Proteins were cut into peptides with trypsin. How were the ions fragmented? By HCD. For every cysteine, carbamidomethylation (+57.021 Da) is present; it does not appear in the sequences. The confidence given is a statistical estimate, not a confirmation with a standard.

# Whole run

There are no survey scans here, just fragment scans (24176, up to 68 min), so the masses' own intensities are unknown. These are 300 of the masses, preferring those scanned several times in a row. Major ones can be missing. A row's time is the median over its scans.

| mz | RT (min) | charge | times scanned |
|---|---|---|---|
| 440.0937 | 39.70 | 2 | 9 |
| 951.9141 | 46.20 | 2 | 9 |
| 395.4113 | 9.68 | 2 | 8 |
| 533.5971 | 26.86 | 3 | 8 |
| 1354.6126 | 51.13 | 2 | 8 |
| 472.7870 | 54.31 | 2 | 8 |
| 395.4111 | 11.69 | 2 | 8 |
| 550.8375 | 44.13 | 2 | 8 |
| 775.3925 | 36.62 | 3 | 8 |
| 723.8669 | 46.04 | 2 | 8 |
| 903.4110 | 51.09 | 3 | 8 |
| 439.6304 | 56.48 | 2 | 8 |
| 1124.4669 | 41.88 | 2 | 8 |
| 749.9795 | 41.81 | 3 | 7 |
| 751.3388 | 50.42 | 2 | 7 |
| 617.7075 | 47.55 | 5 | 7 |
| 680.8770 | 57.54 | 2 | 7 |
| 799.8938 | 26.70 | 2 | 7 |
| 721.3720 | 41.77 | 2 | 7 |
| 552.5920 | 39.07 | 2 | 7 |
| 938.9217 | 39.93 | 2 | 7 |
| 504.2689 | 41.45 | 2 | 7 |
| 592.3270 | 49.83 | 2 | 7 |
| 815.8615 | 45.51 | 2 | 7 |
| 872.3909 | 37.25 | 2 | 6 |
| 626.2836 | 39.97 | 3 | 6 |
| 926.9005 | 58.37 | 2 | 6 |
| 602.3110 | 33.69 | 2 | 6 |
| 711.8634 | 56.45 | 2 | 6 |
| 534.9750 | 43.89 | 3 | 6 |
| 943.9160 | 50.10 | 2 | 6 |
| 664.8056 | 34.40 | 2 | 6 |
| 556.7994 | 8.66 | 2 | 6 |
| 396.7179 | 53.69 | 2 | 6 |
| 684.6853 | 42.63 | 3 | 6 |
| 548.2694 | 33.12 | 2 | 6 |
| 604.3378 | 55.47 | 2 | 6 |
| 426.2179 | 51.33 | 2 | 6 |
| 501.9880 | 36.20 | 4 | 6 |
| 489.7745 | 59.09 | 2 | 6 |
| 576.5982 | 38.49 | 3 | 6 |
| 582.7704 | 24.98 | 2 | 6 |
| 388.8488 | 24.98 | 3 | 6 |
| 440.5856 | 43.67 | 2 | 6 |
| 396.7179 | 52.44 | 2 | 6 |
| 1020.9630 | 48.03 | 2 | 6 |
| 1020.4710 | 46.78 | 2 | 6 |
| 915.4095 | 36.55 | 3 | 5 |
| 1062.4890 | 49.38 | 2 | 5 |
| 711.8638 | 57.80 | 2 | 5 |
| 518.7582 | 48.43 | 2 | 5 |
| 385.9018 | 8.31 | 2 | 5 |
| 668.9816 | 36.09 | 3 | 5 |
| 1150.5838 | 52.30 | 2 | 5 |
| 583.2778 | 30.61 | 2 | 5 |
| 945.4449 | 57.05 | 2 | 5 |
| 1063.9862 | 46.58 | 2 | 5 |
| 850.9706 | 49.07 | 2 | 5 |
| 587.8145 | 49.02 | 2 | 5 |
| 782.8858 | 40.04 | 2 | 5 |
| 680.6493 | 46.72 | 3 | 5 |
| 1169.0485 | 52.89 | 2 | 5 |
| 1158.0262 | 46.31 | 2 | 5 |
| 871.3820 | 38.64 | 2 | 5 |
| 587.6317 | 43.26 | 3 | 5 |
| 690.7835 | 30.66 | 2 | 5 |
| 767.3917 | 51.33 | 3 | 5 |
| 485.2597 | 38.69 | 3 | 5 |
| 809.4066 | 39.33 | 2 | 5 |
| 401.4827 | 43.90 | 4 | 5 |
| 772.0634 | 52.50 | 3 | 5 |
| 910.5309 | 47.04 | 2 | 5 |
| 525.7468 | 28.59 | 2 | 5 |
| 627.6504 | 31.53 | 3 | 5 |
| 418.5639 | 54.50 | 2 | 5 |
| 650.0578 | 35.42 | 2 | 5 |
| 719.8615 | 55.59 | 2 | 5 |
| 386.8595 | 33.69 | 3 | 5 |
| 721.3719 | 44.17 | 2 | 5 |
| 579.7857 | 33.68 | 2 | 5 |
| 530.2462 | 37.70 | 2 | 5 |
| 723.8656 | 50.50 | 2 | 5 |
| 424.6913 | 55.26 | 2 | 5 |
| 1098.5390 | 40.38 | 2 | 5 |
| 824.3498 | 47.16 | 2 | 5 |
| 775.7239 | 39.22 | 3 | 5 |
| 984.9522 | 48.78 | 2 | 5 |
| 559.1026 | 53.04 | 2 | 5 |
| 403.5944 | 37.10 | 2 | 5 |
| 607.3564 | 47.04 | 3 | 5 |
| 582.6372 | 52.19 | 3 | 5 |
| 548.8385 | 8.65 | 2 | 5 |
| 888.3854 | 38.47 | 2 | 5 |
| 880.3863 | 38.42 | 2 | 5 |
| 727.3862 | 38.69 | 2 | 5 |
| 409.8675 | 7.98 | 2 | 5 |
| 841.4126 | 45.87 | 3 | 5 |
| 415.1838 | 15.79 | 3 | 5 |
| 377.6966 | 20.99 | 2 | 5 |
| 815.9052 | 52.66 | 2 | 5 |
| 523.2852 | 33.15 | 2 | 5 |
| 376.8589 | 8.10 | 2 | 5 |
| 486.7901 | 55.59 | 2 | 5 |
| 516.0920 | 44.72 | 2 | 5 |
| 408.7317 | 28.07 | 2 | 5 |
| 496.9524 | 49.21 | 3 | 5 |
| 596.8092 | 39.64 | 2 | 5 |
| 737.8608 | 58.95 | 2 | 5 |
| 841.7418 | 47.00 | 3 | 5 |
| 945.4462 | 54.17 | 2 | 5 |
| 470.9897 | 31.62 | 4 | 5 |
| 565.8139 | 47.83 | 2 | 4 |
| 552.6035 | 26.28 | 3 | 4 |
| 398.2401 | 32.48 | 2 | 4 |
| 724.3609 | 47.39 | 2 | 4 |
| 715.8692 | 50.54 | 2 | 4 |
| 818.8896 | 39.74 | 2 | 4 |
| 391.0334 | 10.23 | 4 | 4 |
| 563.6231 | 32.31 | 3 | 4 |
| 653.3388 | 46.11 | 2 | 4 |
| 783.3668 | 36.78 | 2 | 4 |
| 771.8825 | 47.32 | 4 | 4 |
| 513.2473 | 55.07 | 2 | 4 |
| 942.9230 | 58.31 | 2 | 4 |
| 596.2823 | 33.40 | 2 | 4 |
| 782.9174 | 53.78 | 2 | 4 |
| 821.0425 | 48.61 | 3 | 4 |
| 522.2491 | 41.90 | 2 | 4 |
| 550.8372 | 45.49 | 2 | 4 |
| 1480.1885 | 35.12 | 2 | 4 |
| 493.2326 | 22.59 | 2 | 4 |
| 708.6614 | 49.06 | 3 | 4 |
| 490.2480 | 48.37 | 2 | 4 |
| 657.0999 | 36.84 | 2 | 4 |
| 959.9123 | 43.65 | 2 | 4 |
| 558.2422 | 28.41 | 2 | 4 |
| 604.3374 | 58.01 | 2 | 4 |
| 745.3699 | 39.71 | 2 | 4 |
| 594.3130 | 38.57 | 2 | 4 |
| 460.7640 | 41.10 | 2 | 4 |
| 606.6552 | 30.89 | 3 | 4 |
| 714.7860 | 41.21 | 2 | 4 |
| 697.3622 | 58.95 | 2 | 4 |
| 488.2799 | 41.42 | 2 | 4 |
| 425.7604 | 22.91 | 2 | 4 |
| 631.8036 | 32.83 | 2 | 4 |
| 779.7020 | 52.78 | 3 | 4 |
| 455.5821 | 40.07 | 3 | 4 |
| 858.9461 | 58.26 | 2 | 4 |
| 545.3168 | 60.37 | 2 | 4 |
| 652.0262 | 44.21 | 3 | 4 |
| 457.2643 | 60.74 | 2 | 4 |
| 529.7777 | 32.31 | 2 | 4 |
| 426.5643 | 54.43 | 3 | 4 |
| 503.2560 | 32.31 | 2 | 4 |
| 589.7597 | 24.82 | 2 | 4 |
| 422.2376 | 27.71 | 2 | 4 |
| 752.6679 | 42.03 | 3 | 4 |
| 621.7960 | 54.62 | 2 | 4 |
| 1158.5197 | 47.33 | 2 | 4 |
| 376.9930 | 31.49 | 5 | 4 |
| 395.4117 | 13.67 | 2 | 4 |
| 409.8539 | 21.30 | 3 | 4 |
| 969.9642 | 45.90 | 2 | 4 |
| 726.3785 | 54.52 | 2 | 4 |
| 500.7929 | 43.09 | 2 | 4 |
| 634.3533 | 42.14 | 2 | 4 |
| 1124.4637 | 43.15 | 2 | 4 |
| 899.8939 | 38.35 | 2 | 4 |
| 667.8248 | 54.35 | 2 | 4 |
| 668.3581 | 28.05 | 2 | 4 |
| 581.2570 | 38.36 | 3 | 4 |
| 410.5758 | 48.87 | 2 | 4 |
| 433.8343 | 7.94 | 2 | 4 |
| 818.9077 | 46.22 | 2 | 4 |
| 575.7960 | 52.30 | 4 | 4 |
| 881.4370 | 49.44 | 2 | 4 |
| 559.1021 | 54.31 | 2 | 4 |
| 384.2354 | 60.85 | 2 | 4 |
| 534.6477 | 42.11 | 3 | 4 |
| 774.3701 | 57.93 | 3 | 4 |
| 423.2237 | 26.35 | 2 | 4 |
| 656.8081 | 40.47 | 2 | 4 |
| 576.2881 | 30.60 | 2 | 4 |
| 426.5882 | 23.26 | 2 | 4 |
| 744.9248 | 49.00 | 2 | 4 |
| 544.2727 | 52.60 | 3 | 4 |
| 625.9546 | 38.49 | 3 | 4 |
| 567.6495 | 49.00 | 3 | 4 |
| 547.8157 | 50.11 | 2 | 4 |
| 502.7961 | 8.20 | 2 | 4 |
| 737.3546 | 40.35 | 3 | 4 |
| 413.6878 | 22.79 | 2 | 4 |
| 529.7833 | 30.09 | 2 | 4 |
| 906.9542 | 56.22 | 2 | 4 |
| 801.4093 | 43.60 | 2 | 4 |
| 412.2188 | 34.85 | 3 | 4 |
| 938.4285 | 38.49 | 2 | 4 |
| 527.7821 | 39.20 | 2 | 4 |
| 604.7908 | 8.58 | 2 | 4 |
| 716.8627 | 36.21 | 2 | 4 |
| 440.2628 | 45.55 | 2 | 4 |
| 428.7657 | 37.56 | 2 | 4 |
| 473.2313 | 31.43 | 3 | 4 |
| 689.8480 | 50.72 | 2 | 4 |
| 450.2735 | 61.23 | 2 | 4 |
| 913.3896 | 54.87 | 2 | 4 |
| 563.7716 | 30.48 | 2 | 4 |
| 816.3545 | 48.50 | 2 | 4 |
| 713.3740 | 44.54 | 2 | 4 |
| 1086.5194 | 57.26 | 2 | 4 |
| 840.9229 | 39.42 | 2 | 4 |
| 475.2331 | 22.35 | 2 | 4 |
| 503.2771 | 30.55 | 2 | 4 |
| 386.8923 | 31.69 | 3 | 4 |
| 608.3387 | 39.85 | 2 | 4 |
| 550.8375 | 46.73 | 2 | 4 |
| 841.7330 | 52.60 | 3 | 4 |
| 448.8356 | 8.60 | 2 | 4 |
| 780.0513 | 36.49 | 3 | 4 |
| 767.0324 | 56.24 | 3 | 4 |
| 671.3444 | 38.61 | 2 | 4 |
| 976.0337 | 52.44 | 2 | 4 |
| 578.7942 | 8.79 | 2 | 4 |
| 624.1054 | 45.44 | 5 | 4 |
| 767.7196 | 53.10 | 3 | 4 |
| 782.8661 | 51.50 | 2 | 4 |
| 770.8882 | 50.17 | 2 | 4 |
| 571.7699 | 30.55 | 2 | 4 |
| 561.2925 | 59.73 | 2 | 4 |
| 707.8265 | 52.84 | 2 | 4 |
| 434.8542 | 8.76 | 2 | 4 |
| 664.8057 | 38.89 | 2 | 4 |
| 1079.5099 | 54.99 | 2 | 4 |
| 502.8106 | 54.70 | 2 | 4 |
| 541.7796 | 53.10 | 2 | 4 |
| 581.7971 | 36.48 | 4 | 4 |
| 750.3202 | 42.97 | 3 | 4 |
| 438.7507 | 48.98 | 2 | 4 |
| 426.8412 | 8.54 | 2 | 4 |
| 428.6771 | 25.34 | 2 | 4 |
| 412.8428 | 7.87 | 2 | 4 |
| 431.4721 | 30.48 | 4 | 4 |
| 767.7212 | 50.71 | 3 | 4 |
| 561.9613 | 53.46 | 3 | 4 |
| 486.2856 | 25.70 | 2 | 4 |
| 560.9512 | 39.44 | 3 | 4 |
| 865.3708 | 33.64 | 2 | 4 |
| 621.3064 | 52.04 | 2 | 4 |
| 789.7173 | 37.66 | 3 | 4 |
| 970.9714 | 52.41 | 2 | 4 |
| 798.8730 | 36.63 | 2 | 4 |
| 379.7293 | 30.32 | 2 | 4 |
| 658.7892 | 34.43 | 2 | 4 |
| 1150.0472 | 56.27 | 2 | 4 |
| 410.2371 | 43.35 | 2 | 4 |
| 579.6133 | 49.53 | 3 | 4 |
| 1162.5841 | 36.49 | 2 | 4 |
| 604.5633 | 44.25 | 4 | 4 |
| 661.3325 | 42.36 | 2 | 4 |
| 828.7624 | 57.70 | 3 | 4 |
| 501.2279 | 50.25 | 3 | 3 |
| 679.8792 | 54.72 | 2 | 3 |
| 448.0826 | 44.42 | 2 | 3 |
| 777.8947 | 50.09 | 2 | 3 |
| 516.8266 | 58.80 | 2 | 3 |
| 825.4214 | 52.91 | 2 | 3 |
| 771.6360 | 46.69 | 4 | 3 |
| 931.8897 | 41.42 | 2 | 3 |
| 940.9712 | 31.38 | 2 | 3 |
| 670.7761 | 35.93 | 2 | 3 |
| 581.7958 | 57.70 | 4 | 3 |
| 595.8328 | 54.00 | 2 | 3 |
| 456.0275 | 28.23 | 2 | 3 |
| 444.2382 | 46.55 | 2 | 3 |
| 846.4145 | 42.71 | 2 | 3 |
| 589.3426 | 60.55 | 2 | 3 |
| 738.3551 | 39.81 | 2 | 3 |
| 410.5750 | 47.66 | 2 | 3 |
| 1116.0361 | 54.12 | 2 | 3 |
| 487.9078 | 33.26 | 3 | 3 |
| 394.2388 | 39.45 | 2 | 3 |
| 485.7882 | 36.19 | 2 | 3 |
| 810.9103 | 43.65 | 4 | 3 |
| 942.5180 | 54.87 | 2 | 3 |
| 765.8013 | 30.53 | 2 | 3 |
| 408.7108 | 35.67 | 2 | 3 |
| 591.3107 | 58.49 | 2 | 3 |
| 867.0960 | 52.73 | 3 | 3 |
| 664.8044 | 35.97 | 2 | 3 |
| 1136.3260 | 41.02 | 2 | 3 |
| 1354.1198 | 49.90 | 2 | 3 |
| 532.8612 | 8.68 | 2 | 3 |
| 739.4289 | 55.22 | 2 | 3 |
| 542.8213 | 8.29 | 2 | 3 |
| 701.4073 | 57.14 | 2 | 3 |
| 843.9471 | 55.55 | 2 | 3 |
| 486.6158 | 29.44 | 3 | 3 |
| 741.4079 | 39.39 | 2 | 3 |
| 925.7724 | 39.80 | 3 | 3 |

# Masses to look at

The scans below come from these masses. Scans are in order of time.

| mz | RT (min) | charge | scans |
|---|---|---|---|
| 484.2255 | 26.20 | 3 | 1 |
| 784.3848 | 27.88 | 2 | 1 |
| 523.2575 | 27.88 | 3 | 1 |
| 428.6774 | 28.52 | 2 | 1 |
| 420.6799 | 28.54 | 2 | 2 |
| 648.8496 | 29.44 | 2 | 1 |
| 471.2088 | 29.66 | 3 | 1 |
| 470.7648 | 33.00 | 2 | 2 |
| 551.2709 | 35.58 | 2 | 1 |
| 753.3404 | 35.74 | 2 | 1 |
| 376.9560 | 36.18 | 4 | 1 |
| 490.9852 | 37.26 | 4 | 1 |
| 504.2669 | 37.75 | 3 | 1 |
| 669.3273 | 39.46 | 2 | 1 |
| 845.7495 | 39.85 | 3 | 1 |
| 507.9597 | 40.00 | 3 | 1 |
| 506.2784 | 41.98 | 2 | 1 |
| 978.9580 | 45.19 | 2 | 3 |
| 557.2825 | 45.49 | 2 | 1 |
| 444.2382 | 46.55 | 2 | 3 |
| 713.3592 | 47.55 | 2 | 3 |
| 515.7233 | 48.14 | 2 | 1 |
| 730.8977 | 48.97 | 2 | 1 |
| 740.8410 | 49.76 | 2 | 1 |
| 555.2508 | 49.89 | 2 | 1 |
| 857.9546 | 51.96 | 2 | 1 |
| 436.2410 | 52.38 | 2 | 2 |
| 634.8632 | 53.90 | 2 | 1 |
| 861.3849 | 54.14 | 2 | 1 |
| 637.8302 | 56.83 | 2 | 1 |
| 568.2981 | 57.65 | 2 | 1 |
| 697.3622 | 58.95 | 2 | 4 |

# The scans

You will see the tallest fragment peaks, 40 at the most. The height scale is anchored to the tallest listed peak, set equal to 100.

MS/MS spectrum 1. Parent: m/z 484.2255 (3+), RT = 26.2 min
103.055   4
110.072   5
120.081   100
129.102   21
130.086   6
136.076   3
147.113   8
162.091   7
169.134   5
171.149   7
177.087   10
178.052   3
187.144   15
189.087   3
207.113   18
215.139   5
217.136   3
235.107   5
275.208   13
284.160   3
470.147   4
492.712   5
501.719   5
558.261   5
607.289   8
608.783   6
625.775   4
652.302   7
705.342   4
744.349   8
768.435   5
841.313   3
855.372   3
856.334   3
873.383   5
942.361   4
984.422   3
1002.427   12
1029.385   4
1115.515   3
Hits:
1. FSTIEEHGCDKK: 99%
Fragment matches: 120.081 = Imm-F; 129.102 = y1-H2O+; 207.113 = a2+; 187.144 = internal TI-CO; 275.208 = y2+; 1002.427 = y8+; 607.289 = y5+; 147.113 = y1+; 744.349 = y6+; 652.302 = y11++; 130.086 = y1-NH3+; 608.783 = y10++; 492.712 = y8-H2O++; 110.072 = Imm-H; 235.107 = b2+; 501.719 = y8++; 873.383 = y7+; 558.261 = y9++; 215.139 = internal TI; 470.147 = internal HGCD; 189.087 = internal ST; 1115.515 = y9+; 855.372 = y7-H2O+; 984.422 = y8-H2O+

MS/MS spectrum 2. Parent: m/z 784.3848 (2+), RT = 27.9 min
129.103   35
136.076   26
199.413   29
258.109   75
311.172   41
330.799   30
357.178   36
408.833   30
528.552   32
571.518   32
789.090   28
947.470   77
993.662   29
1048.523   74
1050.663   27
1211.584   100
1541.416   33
Hits:
1. EGAVYTAETAQGDKK: 90%
Fragment matches: 1211.584 = y11+; 947.470 = y9+; 258.109 = b3+; 1048.523 = y10+; 357.178 = b4+; 129.103 = y1-H2O+; 136.076 = Imm-Y

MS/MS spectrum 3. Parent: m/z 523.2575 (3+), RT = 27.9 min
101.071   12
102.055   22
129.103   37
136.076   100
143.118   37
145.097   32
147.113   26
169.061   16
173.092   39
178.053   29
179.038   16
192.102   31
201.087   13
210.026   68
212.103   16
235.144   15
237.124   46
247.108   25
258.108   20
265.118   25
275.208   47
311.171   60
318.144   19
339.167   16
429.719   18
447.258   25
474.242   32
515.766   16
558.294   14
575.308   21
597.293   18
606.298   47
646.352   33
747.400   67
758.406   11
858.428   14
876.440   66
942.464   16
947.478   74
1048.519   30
Same neutral mass as scan 2, in a different charge state and at about the same time. Recurring here: scan 2's b3+, y9+ and y10+.
Hits:
1. EGAVYTAETAQGDKK: 99%
Fragment matches: 136.076 = Imm-Y; 947.478 = y9+; 747.400 = y7+; 876.440 = y8+; 275.208 = y2+; 606.298 = y11++; 237.124 = internal YT-CO; 173.092 = internal TA; 129.103 = y1-H2O+; 646.352 = y6+; 145.097 = internal TA-CO; 474.242 = y9++; 1048.519 = y10+; 147.113 = y1+; 447.258 = y4+; 247.108 = internal YT-H2O; 265.118 = internal YT; 102.055 = a1+; 575.308 = y5+; 258.108 = b3+; 429.719 = y8-H2O++; 597.293 = y11-H2O++; 515.766 = y10-H2O++; 339.167 = b4-H2O+; 169.061 = b2-H2O+; 858.428 = y8-H2O+; 201.087 = internal AE; 101.071 = Imm-Q

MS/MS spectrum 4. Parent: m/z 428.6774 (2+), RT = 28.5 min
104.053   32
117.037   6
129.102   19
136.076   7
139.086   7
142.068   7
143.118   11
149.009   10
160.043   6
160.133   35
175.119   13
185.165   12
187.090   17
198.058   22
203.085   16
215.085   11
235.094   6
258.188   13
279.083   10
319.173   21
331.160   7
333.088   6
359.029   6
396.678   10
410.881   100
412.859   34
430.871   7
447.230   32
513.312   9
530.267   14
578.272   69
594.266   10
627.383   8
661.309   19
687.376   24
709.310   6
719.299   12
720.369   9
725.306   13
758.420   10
Hits:
1. MM[Oxidation]MQSGR: 55%
2. M[Oxidation]MMQSGR: 40%
The doubt is over which residue is modified.
Fragment matches for the first candidate: 578.272 = y5+; 447.230 = y4+; 104.053 = Imm-M; 319.173 = y3+; 661.309 = y6-CH4SO+; 175.119 = y1+; 725.306 = y6+; 215.085 = b2-CH4SO+; 279.083 = b2+; 396.678 = precursor-CH4SO++

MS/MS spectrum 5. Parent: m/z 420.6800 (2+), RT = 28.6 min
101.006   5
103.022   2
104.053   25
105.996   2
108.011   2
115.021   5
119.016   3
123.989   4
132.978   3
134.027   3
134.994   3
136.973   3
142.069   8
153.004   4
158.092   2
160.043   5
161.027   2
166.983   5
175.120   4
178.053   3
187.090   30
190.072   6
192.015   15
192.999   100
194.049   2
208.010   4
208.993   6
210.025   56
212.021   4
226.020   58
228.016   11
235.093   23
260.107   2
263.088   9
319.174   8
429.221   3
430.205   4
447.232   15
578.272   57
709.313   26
Hits:
1. MMMQSGR: 99%
Fragment matches: 578.272 = y5+; 709.313 = y6+; 104.053 = Imm-M; 235.093 = a2+; 447.232 = y4+; 263.088 = b2+; 319.174 = y3+; 430.205 = y4-NH3+; 175.120 = y1+; 429.221 = y4-H2O+; 158.092 = y1-NH3+

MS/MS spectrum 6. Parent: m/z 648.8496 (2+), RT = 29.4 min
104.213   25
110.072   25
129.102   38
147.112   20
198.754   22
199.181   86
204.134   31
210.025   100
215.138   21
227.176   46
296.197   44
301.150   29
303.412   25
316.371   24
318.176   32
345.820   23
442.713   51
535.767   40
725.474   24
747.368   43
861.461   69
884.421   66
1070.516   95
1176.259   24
Hits:
1. IISVHENSVNGK: 99%
Fragment matches: 1070.516 = y10+; 199.181 = a2+; 884.421 = y8+; 442.713 = y8++; 227.176 = b2+; 296.197 = b3-H2O+; 747.368 = y7+; 535.767 = y10++; 129.102 = y1-H2O+; 318.176 = y3+; 204.134 = y2+; 301.150 = y3-NH3+; 110.072 = Imm-H; 147.112 = y1+

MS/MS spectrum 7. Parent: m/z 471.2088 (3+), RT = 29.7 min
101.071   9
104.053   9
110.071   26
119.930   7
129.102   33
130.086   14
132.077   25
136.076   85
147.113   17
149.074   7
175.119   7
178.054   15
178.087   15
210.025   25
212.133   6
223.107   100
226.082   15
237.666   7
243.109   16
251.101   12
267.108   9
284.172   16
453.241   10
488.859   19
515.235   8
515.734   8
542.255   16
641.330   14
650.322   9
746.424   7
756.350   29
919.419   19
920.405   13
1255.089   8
Hits:
1. SYNQYDVEEHK: 99%
Fragment matches: 223.107 = a2+; 136.076 = Imm-Y; 129.102 = y1-H2O+; 756.350 = y6+; 110.071 = Imm-H; 919.419 = y7+; 147.113 = y1+; 243.109 = internal NQ; 542.255 = y4+; 284.172 = y2+; 641.330 = y5+; 130.086 = y1-NH3+; 251.101 = b2+; 101.071 = Imm-Q; 267.108 = internal EH; 515.734 = y8-NH3++; 515.235 = y8-H2O++

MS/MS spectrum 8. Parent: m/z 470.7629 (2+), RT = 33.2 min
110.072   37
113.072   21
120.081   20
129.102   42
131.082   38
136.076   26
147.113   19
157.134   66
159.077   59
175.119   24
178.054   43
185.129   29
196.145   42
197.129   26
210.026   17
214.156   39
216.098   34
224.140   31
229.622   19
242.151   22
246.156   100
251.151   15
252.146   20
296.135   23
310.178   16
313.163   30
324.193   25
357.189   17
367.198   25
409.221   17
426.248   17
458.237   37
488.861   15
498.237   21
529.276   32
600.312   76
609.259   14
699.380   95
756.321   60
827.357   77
Hits:
1. QLVAAPDAR: 99%
Fragment matches: 246.156 = y2+; 699.380 = y7+; 600.312 = y6+; 214.156 = a2+; 458.237 = y4+; 529.276 = y5+; 224.140 = b2-H2O+; 324.193 = b3-NH3+; 175.119 = y1+; 242.151 = b2+; 229.622 = y4++

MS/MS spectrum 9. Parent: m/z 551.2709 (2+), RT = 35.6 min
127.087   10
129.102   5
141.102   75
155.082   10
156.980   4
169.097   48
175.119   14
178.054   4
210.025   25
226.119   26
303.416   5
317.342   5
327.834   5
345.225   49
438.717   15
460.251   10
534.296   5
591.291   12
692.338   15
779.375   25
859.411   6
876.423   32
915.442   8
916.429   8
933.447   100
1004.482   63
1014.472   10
Hits:
1. PAGPSTMDGLR: 99%
Fragment matches: 933.447 = y9+; 141.102 = a2+; 1004.482 = y10+; 345.225 = y3+; 169.097 = b2+; 876.423 = y8+; 226.119 = b3+; 779.375 = y7+; 692.338 = y6+; 438.717 = y8++; 175.119 = y1+; 591.291 = y5+; 127.087 = internal GP-CO; 155.082 = internal GP; 460.251 = y4+; 915.442 = y9-H2O+; 916.429 = y9-NH3+

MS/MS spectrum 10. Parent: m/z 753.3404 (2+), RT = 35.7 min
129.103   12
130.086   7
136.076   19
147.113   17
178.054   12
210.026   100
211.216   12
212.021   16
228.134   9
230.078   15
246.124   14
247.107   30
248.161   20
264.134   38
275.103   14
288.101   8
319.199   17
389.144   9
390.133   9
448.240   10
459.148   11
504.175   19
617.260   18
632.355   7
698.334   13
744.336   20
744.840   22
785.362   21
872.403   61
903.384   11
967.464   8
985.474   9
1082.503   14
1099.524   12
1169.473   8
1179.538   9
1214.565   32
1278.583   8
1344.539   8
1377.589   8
Hits:
1. QYDNLSSSYEATK: 99%
Fragment matches: 872.403 = y8+; 264.134 = a2+; 1214.565 = y11+; 744.840 = precursor-NH3++; 785.362 = y7+; 744.336 = precursor-H2O++; 248.161 = y2+; 504.175 = b4-NH3+; 136.076 = Imm-Y; 617.260 = b5-NH3+; 319.199 = y3+; 147.113 = y1+; 230.078 = internal DN; 1082.503 = y10-NH3+; 275.103 = b2-NH3+; 698.334 = y6+; 1099.524 = y10+; 129.103 = y1-H2O+; 448.240 = y4+; 390.133 = b3-NH3+; 389.144 = b3-H2O+; 228.134 = internal NL; 985.474 = y9+; 1169.473 = b10-H2O+; 967.464 = y9-H2O+; 130.086 = y1-NH3+

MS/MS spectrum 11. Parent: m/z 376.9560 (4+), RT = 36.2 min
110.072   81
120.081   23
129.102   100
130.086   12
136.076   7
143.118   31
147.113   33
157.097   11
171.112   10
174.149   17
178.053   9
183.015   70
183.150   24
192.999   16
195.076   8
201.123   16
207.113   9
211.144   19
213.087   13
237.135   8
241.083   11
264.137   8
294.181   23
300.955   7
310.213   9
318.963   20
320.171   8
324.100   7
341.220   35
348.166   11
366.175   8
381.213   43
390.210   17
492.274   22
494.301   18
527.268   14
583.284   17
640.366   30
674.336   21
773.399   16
Hits: unidentified

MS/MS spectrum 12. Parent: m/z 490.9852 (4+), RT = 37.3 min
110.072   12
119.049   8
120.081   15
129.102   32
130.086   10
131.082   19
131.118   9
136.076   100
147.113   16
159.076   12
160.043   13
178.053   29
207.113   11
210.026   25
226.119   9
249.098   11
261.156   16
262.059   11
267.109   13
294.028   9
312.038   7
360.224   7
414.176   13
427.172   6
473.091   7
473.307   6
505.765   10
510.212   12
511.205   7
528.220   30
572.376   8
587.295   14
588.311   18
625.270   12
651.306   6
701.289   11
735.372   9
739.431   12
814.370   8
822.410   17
Hits:
1. EHFNPYYDEGHVIVNK: 99%
Fragment matches: 136.076 = Imm-Y; 129.102 = y1-H2O+; 528.220 = b4+; 131.082 = y2++; 261.156 = y2+; 147.113 = y1+; 120.081 = Imm-F; 587.295 = y10++; 414.176 = b3+; 267.109 = b2+; 625.270 = b5+; 110.072 = Imm-H; 510.212 = b4-H2O+; 249.098 = b2-H2O+; 130.086 = y1-NH3+; 505.765 = y9++; 572.376 = y5+; 360.224 = y3+; 473.307 = y4+

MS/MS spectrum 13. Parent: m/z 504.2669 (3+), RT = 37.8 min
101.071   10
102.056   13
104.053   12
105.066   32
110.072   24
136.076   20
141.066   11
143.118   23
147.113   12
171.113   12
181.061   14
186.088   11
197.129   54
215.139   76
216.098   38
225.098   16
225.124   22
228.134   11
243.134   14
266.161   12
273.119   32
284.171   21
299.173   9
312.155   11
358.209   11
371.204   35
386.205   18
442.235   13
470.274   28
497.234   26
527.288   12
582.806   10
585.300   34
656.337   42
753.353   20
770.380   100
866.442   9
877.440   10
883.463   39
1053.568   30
Hits:
1. ELSQGLINADVSHK: 99%
Fragment matches: 770.380 = y7+; 215.139 = a2+; 656.337 = y6+; 883.463 = y8+; 216.098 = internal SQ; 371.204 = y3+; 585.300 = y5+; 273.119 = internal SQG; 1053.568 = y10+; 470.274 = y4+; 497.234 = b5-H2O+; 110.072 = Imm-H; 143.118 = internal GL-CO; 225.124 = b2-H2O+; 284.171 = y2+; 753.353 = y7-NH3+; 386.205 = internal LSQG; 225.098 = internal SH; 243.134 = b2+; 442.235 = y8++; 102.056 = a1+; 147.113 = y1+; 527.288 = y10++; 171.113 = internal GL; 266.161 = y2-H2O+; 186.088 = internal QG; 312.155 = b3-H2O+; 228.134 = internal IN; 101.071 = Imm-Q; 582.806 = y11-NH3++; 866.442 = y8-NH3+; 299.173 = internal QGL

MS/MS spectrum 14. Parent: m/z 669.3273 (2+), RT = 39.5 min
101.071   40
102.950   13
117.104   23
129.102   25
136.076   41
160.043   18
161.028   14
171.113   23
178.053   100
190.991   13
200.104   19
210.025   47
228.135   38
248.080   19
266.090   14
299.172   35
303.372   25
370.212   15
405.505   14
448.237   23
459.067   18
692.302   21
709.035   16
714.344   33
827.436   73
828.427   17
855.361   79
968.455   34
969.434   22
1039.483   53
Hits:
1. VAQAIYEDCIR: 99%
Fragment matches: 855.361 = y6+; 1039.483 = y8+; 136.076 = Imm-Y; 101.071 = Imm-Q; 299.172 = b3+; 968.455 = y7+; 171.113 = b2+; 448.237 = y3+; 692.302 = y5+; 370.212 = b4+

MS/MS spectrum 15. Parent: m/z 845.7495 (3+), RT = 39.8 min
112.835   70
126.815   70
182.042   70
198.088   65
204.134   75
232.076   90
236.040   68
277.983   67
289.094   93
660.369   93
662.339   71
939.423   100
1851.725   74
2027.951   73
Hits:
1. ACGATIVN[Deamidated]RTEELKESDVGTQAGK: 55%
Fragment matches: 289.094 = b3+; 660.369 = y7+; 232.076 = b2+; 204.134 = y2+

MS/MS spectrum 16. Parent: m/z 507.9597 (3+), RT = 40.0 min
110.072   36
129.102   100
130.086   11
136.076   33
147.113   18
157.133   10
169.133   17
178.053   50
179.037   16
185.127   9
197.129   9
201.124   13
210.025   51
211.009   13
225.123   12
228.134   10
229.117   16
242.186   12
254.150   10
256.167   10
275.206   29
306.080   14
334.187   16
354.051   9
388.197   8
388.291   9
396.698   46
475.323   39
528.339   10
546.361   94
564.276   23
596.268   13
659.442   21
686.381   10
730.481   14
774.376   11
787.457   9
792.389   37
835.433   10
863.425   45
Hits:
1. PVHTELDALASLKK: 99%
Fragment matches: 129.102 = y1-H2O+; 546.361 = y5+; 396.698 = b7++; 863.425 = b8+; 475.323 = y4+; 792.389 = b7+; 110.072 = Imm-H; 275.206 = y2+; 564.276 = b5+; 659.442 = y6+; 147.113 = y1+; 169.133 = a2+; 334.187 = b3+; 229.117 = internal LD; 730.481 = y7+; 201.124 = internal SL; 242.186 = internal LK; 130.086 = y1-NH3+; 774.376 = b7-H2O+; 835.433 = a8+; 256.167 = internal ALA; 157.133 = internal AL-CO; 185.127 = internal AL; 388.291 = y3+; 197.129 = b2+

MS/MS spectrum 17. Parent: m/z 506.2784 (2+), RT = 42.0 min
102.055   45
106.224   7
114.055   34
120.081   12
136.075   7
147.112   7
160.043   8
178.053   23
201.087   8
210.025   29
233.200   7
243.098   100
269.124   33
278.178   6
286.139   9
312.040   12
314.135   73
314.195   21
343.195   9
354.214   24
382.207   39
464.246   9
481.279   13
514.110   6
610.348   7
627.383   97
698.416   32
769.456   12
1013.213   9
Hits:
1. [Acetyl]-AEAAPGNIVK: 99%
Fragment matches: 243.098 = b2+; 627.383 = y6+; 314.135 = b3+; 102.055 = Imm-E; 382.207 = internal PGNI; 114.055 = b1+; 269.124 = internal PGN; 698.416 = y7+; 314.195 = y6++; 481.279 = internal PGNIV; 769.456 = y8+; 286.139 = a3+; 201.087 = internal EA; 147.112 = y1+

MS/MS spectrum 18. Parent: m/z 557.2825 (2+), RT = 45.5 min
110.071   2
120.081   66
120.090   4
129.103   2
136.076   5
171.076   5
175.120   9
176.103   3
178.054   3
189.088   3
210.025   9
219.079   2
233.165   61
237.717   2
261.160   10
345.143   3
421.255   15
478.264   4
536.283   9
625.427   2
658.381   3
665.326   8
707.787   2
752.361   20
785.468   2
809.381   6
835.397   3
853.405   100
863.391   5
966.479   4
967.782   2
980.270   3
Hits:
1. FITSEDFVR: 99%
Fragment matches: 853.405 = y7+; 120.081 = Imm-F; 233.165 = a2+; 752.361 = y6+; 421.255 = y3+; 261.160 = b2+; 175.120 = y1+; 536.283 = y4+; 665.326 = y5+; 171.076 = internal TS-H2O; 966.479 = y8+; 189.088 = internal TS; 835.397 = y7-H2O+

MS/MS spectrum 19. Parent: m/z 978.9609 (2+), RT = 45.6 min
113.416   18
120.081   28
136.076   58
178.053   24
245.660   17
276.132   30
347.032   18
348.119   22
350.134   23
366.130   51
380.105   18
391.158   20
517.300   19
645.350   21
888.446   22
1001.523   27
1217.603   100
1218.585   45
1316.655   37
Hits:
1. YSDFQVSEINEQGEIAK: 90%
Fragment matches: 1217.603 = y11+; 136.076 = Imm-Y; 366.130 = b3+; 1316.655 = y12+; 276.132 = internal FQ; 120.081 = Imm-F; 1001.523 = y9+; 350.134 = internal SDF; 888.446 = y8+; 348.119 = b3-H2O+; 645.350 = y6+; 517.300 = y5+

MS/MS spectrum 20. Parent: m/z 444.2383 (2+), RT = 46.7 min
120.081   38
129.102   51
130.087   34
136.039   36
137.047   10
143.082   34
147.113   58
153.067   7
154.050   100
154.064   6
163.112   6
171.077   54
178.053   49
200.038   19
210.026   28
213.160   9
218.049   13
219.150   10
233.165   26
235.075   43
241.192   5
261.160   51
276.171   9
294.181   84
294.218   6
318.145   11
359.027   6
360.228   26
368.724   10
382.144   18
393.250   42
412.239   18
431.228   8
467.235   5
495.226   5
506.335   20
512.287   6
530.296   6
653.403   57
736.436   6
Hits:
1. SM[Oxidation]FIVFK: 99%
Fragment matches: 294.181 = y2+; 147.113 = y1+; 653.403 = y5+; 171.077 = b2-CH4SO+; 129.102 = y1-H2O+; 235.075 = b2+; 393.250 = y3+; 120.081 = Imm-F; 130.087 = y1-NH3+; 360.228 = internal FIV; 506.335 = y4+; 382.144 = b3+; 412.239 = precursor-CH4SO++; 318.145 = b3-CH4SO+; 276.171 = y2-H2O+; 431.228 = b4-CH4SO+; 530.296 = b5-CH4SO+; 736.436 = y6-CH4SO+; 467.235 = a4+; 495.226 = b4+

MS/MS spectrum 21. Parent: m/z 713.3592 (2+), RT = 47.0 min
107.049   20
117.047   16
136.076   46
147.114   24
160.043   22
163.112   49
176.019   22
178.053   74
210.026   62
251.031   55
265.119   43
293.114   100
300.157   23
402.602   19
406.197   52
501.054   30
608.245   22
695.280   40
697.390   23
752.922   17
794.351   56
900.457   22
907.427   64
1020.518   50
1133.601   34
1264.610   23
Hits:
1. YEIIIVSDGSSDK: 99%
Fragment matches: 293.114 = b2+; 907.427 = y9+; 794.351 = y8+; 406.197 = b3+; 1020.518 = y10+; 136.076 = Imm-Y; 265.119 = a2+; 695.280 = y7+; 1133.601 = y11+; 147.114 = y1+; 608.245 = y6+

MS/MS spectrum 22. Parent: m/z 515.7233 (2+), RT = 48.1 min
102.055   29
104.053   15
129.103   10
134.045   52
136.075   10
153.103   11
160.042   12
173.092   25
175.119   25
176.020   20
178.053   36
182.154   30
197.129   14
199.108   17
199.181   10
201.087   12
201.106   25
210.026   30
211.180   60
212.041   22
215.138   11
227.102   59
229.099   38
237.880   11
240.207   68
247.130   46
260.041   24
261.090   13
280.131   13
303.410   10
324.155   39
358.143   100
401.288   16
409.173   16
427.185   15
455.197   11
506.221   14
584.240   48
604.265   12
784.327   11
Hits:
1. EAPEPMELD: 98%
Fragment matches: 358.143 = internal EPM; 134.045 = y1+; 584.240 = internal PEPME; 247.130 = y2+; 324.155 = internal PEP; 102.055 = a1+; 173.092 = a2+; 409.173 = b4-H2O+; 104.053 = Imm-M; 427.185 = b4+; 506.221 = b5-H2O+; 280.131 = b3-H2O+; 604.265 = y5+; 201.087 = b2+; 455.197 = internal PEPM; 784.327 = b7+

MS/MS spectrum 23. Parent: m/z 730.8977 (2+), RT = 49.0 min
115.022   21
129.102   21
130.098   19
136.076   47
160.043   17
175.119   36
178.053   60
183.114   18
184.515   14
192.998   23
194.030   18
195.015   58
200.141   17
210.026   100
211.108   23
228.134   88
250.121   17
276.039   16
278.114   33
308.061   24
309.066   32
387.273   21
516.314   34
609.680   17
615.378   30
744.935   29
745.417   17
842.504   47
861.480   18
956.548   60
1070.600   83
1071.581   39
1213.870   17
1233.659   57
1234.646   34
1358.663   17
Hits:
1. LNYNNLNVEVLR: 99%
Fragment matches: 228.134 = b2+; 1070.600 = y9+; 956.548 = y8+; 1233.659 = y10+; 136.076 = Imm-Y; 842.504 = y7+; 175.119 = y1+; 516.314 = y4+; 278.114 = internal NY; 615.378 = y5+; 211.108 = b2-NH3+; 387.273 = y3+; 200.141 = a2+

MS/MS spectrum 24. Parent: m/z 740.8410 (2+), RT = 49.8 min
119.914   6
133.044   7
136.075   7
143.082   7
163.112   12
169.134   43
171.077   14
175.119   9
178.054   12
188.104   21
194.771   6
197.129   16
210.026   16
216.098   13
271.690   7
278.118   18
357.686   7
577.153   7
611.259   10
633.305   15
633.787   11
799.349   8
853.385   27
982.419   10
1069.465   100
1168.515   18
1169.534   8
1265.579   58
Hits:
1. NTPVSEIEECFR: 99%
Fragment matches: 1069.465 = y8+; 1265.579 = y10+; 169.134 = internal PV-CO; 853.385 = y6+; 188.104 = a2+; 1168.515 = y9+; 197.129 = internal PV; 633.305 = y10++; 216.098 = b2+; 611.259 = y4+; 982.419 = y7+; 175.119 = y1+; 133.044 = Imm-C(cam)

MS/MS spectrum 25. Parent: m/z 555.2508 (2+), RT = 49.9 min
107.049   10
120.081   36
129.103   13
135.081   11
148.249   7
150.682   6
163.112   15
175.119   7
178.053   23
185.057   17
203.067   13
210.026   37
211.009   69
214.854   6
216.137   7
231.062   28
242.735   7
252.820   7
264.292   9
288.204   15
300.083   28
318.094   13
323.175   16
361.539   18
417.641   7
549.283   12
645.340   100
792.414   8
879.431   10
Hits:
1. DDSFPMEIR: 99%
Fragment matches: 645.340 = y5+; 120.081 = Imm-F; 300.083 = b3-H2O+; 231.062 = b2+; 323.175 = y5++; 288.204 = y2+; 203.067 = a2+; 318.094 = b3+; 879.431 = y7+; 792.414 = y6+; 175.119 = y1+

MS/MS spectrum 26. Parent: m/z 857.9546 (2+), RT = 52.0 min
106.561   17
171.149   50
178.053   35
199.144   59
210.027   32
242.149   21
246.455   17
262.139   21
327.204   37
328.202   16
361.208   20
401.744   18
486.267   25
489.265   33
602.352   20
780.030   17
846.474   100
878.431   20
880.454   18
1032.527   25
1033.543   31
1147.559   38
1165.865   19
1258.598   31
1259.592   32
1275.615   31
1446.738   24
Hits:
1. VVAGIQDGEPFLGAVDK: 99%
Fragment matches: 846.474 = y8+; 199.144 = b2+; 171.149 = a2+; 1147.559 = y11+; 327.204 = b4+; 489.265 = y5+; 1259.592 = y12-NH3+ isotope; 1275.615 = y12+; 1258.598 = y12-NH3+; 486.267 = internal PFLGA; 1032.527 = y10+; 242.149 = internal IQ; 262.139 = y2+; 602.352 = y6+; 361.208 = y3+

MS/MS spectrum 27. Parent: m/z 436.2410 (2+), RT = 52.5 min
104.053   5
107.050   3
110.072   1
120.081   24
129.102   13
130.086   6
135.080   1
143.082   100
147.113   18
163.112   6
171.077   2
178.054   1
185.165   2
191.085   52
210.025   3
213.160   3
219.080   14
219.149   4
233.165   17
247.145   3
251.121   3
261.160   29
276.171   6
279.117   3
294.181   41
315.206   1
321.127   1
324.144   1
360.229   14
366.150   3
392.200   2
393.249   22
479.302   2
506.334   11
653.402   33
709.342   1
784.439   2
Against scan 20, the neutral mass is about 15.99 Da lighter. The peaks in common include that scan's y1+, y2+, y3+, y4+ and y5+. Moved by the same mass: that scan's b2+ to 219.080, b3+ to 366.150.
Hits:
1. SMFIVFK: 99%
Fragment matches: 191.085 = a2+; 294.181 = y2+; 653.402 = y5+; 261.160 = internal FI; 120.081 = Imm-F; 393.249 = y3+; 147.113 = y1+; 233.165 = internal FI-CO; 360.229 = internal FIV; 219.080 = b2+; 129.102 = y1-H2O+; 506.334 = y4+; 130.086 = y1-NH3+; 276.171 = y2-H2O+; 104.053 = Imm-M; 219.149 = internal VF-CO; 213.160 = internal IV; 251.121 = internal MF-CO; 279.117 = internal MF; 247.145 = internal VF; 366.150 = b3+; 784.439 = y6+; 392.200 = internal MFI; 185.165 = internal IV-CO

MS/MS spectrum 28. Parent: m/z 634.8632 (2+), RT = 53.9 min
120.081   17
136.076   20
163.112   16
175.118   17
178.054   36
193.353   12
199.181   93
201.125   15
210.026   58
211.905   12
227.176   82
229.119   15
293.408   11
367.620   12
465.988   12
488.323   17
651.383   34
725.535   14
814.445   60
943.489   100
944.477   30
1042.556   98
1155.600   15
Hits:
1. LLVEYYTVLR: 99%
Fragment matches: 943.489 = y7+; 1042.556 = y8+; 199.181 = a2+; 227.176 = b2+; 814.445 = y6+; 651.383 = y5+; 136.076 = Imm-Y; 175.118 = y1+; 488.323 = y4+; 201.125 = internal TV; 229.119 = internal VE

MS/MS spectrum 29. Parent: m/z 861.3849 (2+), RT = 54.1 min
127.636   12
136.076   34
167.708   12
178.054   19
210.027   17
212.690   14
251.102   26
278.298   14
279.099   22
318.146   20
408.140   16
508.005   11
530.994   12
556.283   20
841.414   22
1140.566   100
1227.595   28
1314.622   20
Hits:
1. YDESSPTTGIDFFSR: 85%
Fragment matches: 1140.566 = y10+; 136.076 = Imm-Y; 1227.595 = y11+; 251.102 = a2+; 279.099 = b2+; 841.414 = y7+; 1314.622 = y12+; 556.283 = y4+; 408.140 = b3+

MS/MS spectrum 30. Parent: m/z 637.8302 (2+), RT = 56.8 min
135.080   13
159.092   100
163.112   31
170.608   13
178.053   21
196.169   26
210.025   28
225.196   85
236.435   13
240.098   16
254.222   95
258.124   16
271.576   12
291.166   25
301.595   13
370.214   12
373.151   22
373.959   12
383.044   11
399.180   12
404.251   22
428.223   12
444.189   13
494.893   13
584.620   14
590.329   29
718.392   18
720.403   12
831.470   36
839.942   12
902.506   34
Hits:
1. ADWALQWIGSK: 99%
Fragment matches: 159.092 = Imm-W; 831.470 = y7+; 902.506 = y8+; 590.329 = y5+; 291.166 = y3+; 404.251 = y4+; 373.151 = b3+; 718.392 = y6+; 444.189 = b4+

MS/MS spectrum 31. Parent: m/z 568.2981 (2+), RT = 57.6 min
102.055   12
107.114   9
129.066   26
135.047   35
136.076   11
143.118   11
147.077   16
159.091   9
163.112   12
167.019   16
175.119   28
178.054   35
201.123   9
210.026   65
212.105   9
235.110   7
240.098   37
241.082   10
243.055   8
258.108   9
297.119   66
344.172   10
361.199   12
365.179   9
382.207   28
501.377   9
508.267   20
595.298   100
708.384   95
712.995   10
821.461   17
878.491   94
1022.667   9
Hits:
1. EQGLLSFWR: 99%
Fragment matches: 595.298 = y4+; 708.384 = y5+; 878.491 = y7+; 297.119 = b3-H2O+; 240.098 = b2-H2O+; 175.119 = y1+; 508.267 = y3+; 821.461 = y6+; 102.055 = a1+; 361.199 = y2+; 344.172 = y2-NH3+; 241.082 = b2-NH3+; 159.091 = Imm-W; 258.108 = b2+; 201.123 = internal LS; 235.110 = internal SF

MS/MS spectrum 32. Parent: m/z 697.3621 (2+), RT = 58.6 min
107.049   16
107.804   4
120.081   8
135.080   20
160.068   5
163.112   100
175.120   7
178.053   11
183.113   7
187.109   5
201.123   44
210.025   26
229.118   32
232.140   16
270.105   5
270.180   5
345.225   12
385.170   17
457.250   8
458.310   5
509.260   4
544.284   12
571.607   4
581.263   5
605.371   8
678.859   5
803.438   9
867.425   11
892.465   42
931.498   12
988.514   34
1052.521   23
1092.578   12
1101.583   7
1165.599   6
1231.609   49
Hits:
1. DLLGQDM[Oxidation]FLLGR: 99%
Fragment matches: 201.123 = a2+; 229.118 = b2+; 1052.521 = y9+; 232.140 = y2+; 345.225 = y3+; 931.498 = y8-CH4SO+; 803.438 = y7-CH4SO+; 120.081 = Imm-F; 605.371 = y5+; 175.120 = y1+; 1165.599 = y10+; 458.310 = y4+

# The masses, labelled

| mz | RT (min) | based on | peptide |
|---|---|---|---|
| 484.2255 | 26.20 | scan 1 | FSTIEEHGCDKK |
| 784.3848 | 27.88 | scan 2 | EGAVYTAETAQGDKK |
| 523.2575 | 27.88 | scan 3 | EGAVYTAETAQGDKK |
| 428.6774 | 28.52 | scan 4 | MM[Oxidation]MQSGR (site uncertain) |
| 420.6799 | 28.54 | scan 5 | MMMQSGR |
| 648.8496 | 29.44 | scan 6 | IISVHENSVNGK |
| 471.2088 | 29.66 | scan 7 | SYNQYDVEEHK |
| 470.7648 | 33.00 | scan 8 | QLVAAPDAR |
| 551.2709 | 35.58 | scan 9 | PAGPSTMDGLR |
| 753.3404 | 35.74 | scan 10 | QYDNLSSSYEATK |
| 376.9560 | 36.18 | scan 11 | unassigned |
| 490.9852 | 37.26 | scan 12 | EHFNPYYDEGHVIVNK |
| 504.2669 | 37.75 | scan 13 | ELSQGLINADVSHK |
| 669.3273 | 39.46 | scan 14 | VAQAIYEDCIR |
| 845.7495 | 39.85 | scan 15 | ACGATIVN[Deamidated]RTEELKESDVGTQAGK (uncertain) |
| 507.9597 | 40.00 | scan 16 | PVHTELDALASLKK |
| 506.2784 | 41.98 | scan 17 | [Acetyl]-AEAAPGNIVK |
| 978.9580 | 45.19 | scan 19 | YSDFQVSEINEQGEIAK |
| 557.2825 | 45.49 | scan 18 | FITSEDFVR |
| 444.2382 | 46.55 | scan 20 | SM[Oxidation]FIVFK |
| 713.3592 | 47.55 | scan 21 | YEIIIVSDGSSDK |
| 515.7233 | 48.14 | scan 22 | EAPEPMELD |
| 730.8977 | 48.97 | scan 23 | LNYNNLNVEVLR |
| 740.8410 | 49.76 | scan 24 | NTPVSEIEECFR |
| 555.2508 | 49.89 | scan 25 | DDSFPMEIR |
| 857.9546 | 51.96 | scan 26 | VVAGIQDGEPFLGAVDK |
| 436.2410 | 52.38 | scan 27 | SMFIVFK |
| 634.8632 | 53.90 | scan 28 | LLVEYYTVLR |
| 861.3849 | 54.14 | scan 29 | YDESSPTTGIDFFSR |
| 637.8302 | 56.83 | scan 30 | ADWALQWIGSK |
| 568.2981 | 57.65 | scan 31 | EQGLLSFWR |
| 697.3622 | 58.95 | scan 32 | DLLGQDM[Oxidation]FLLGR |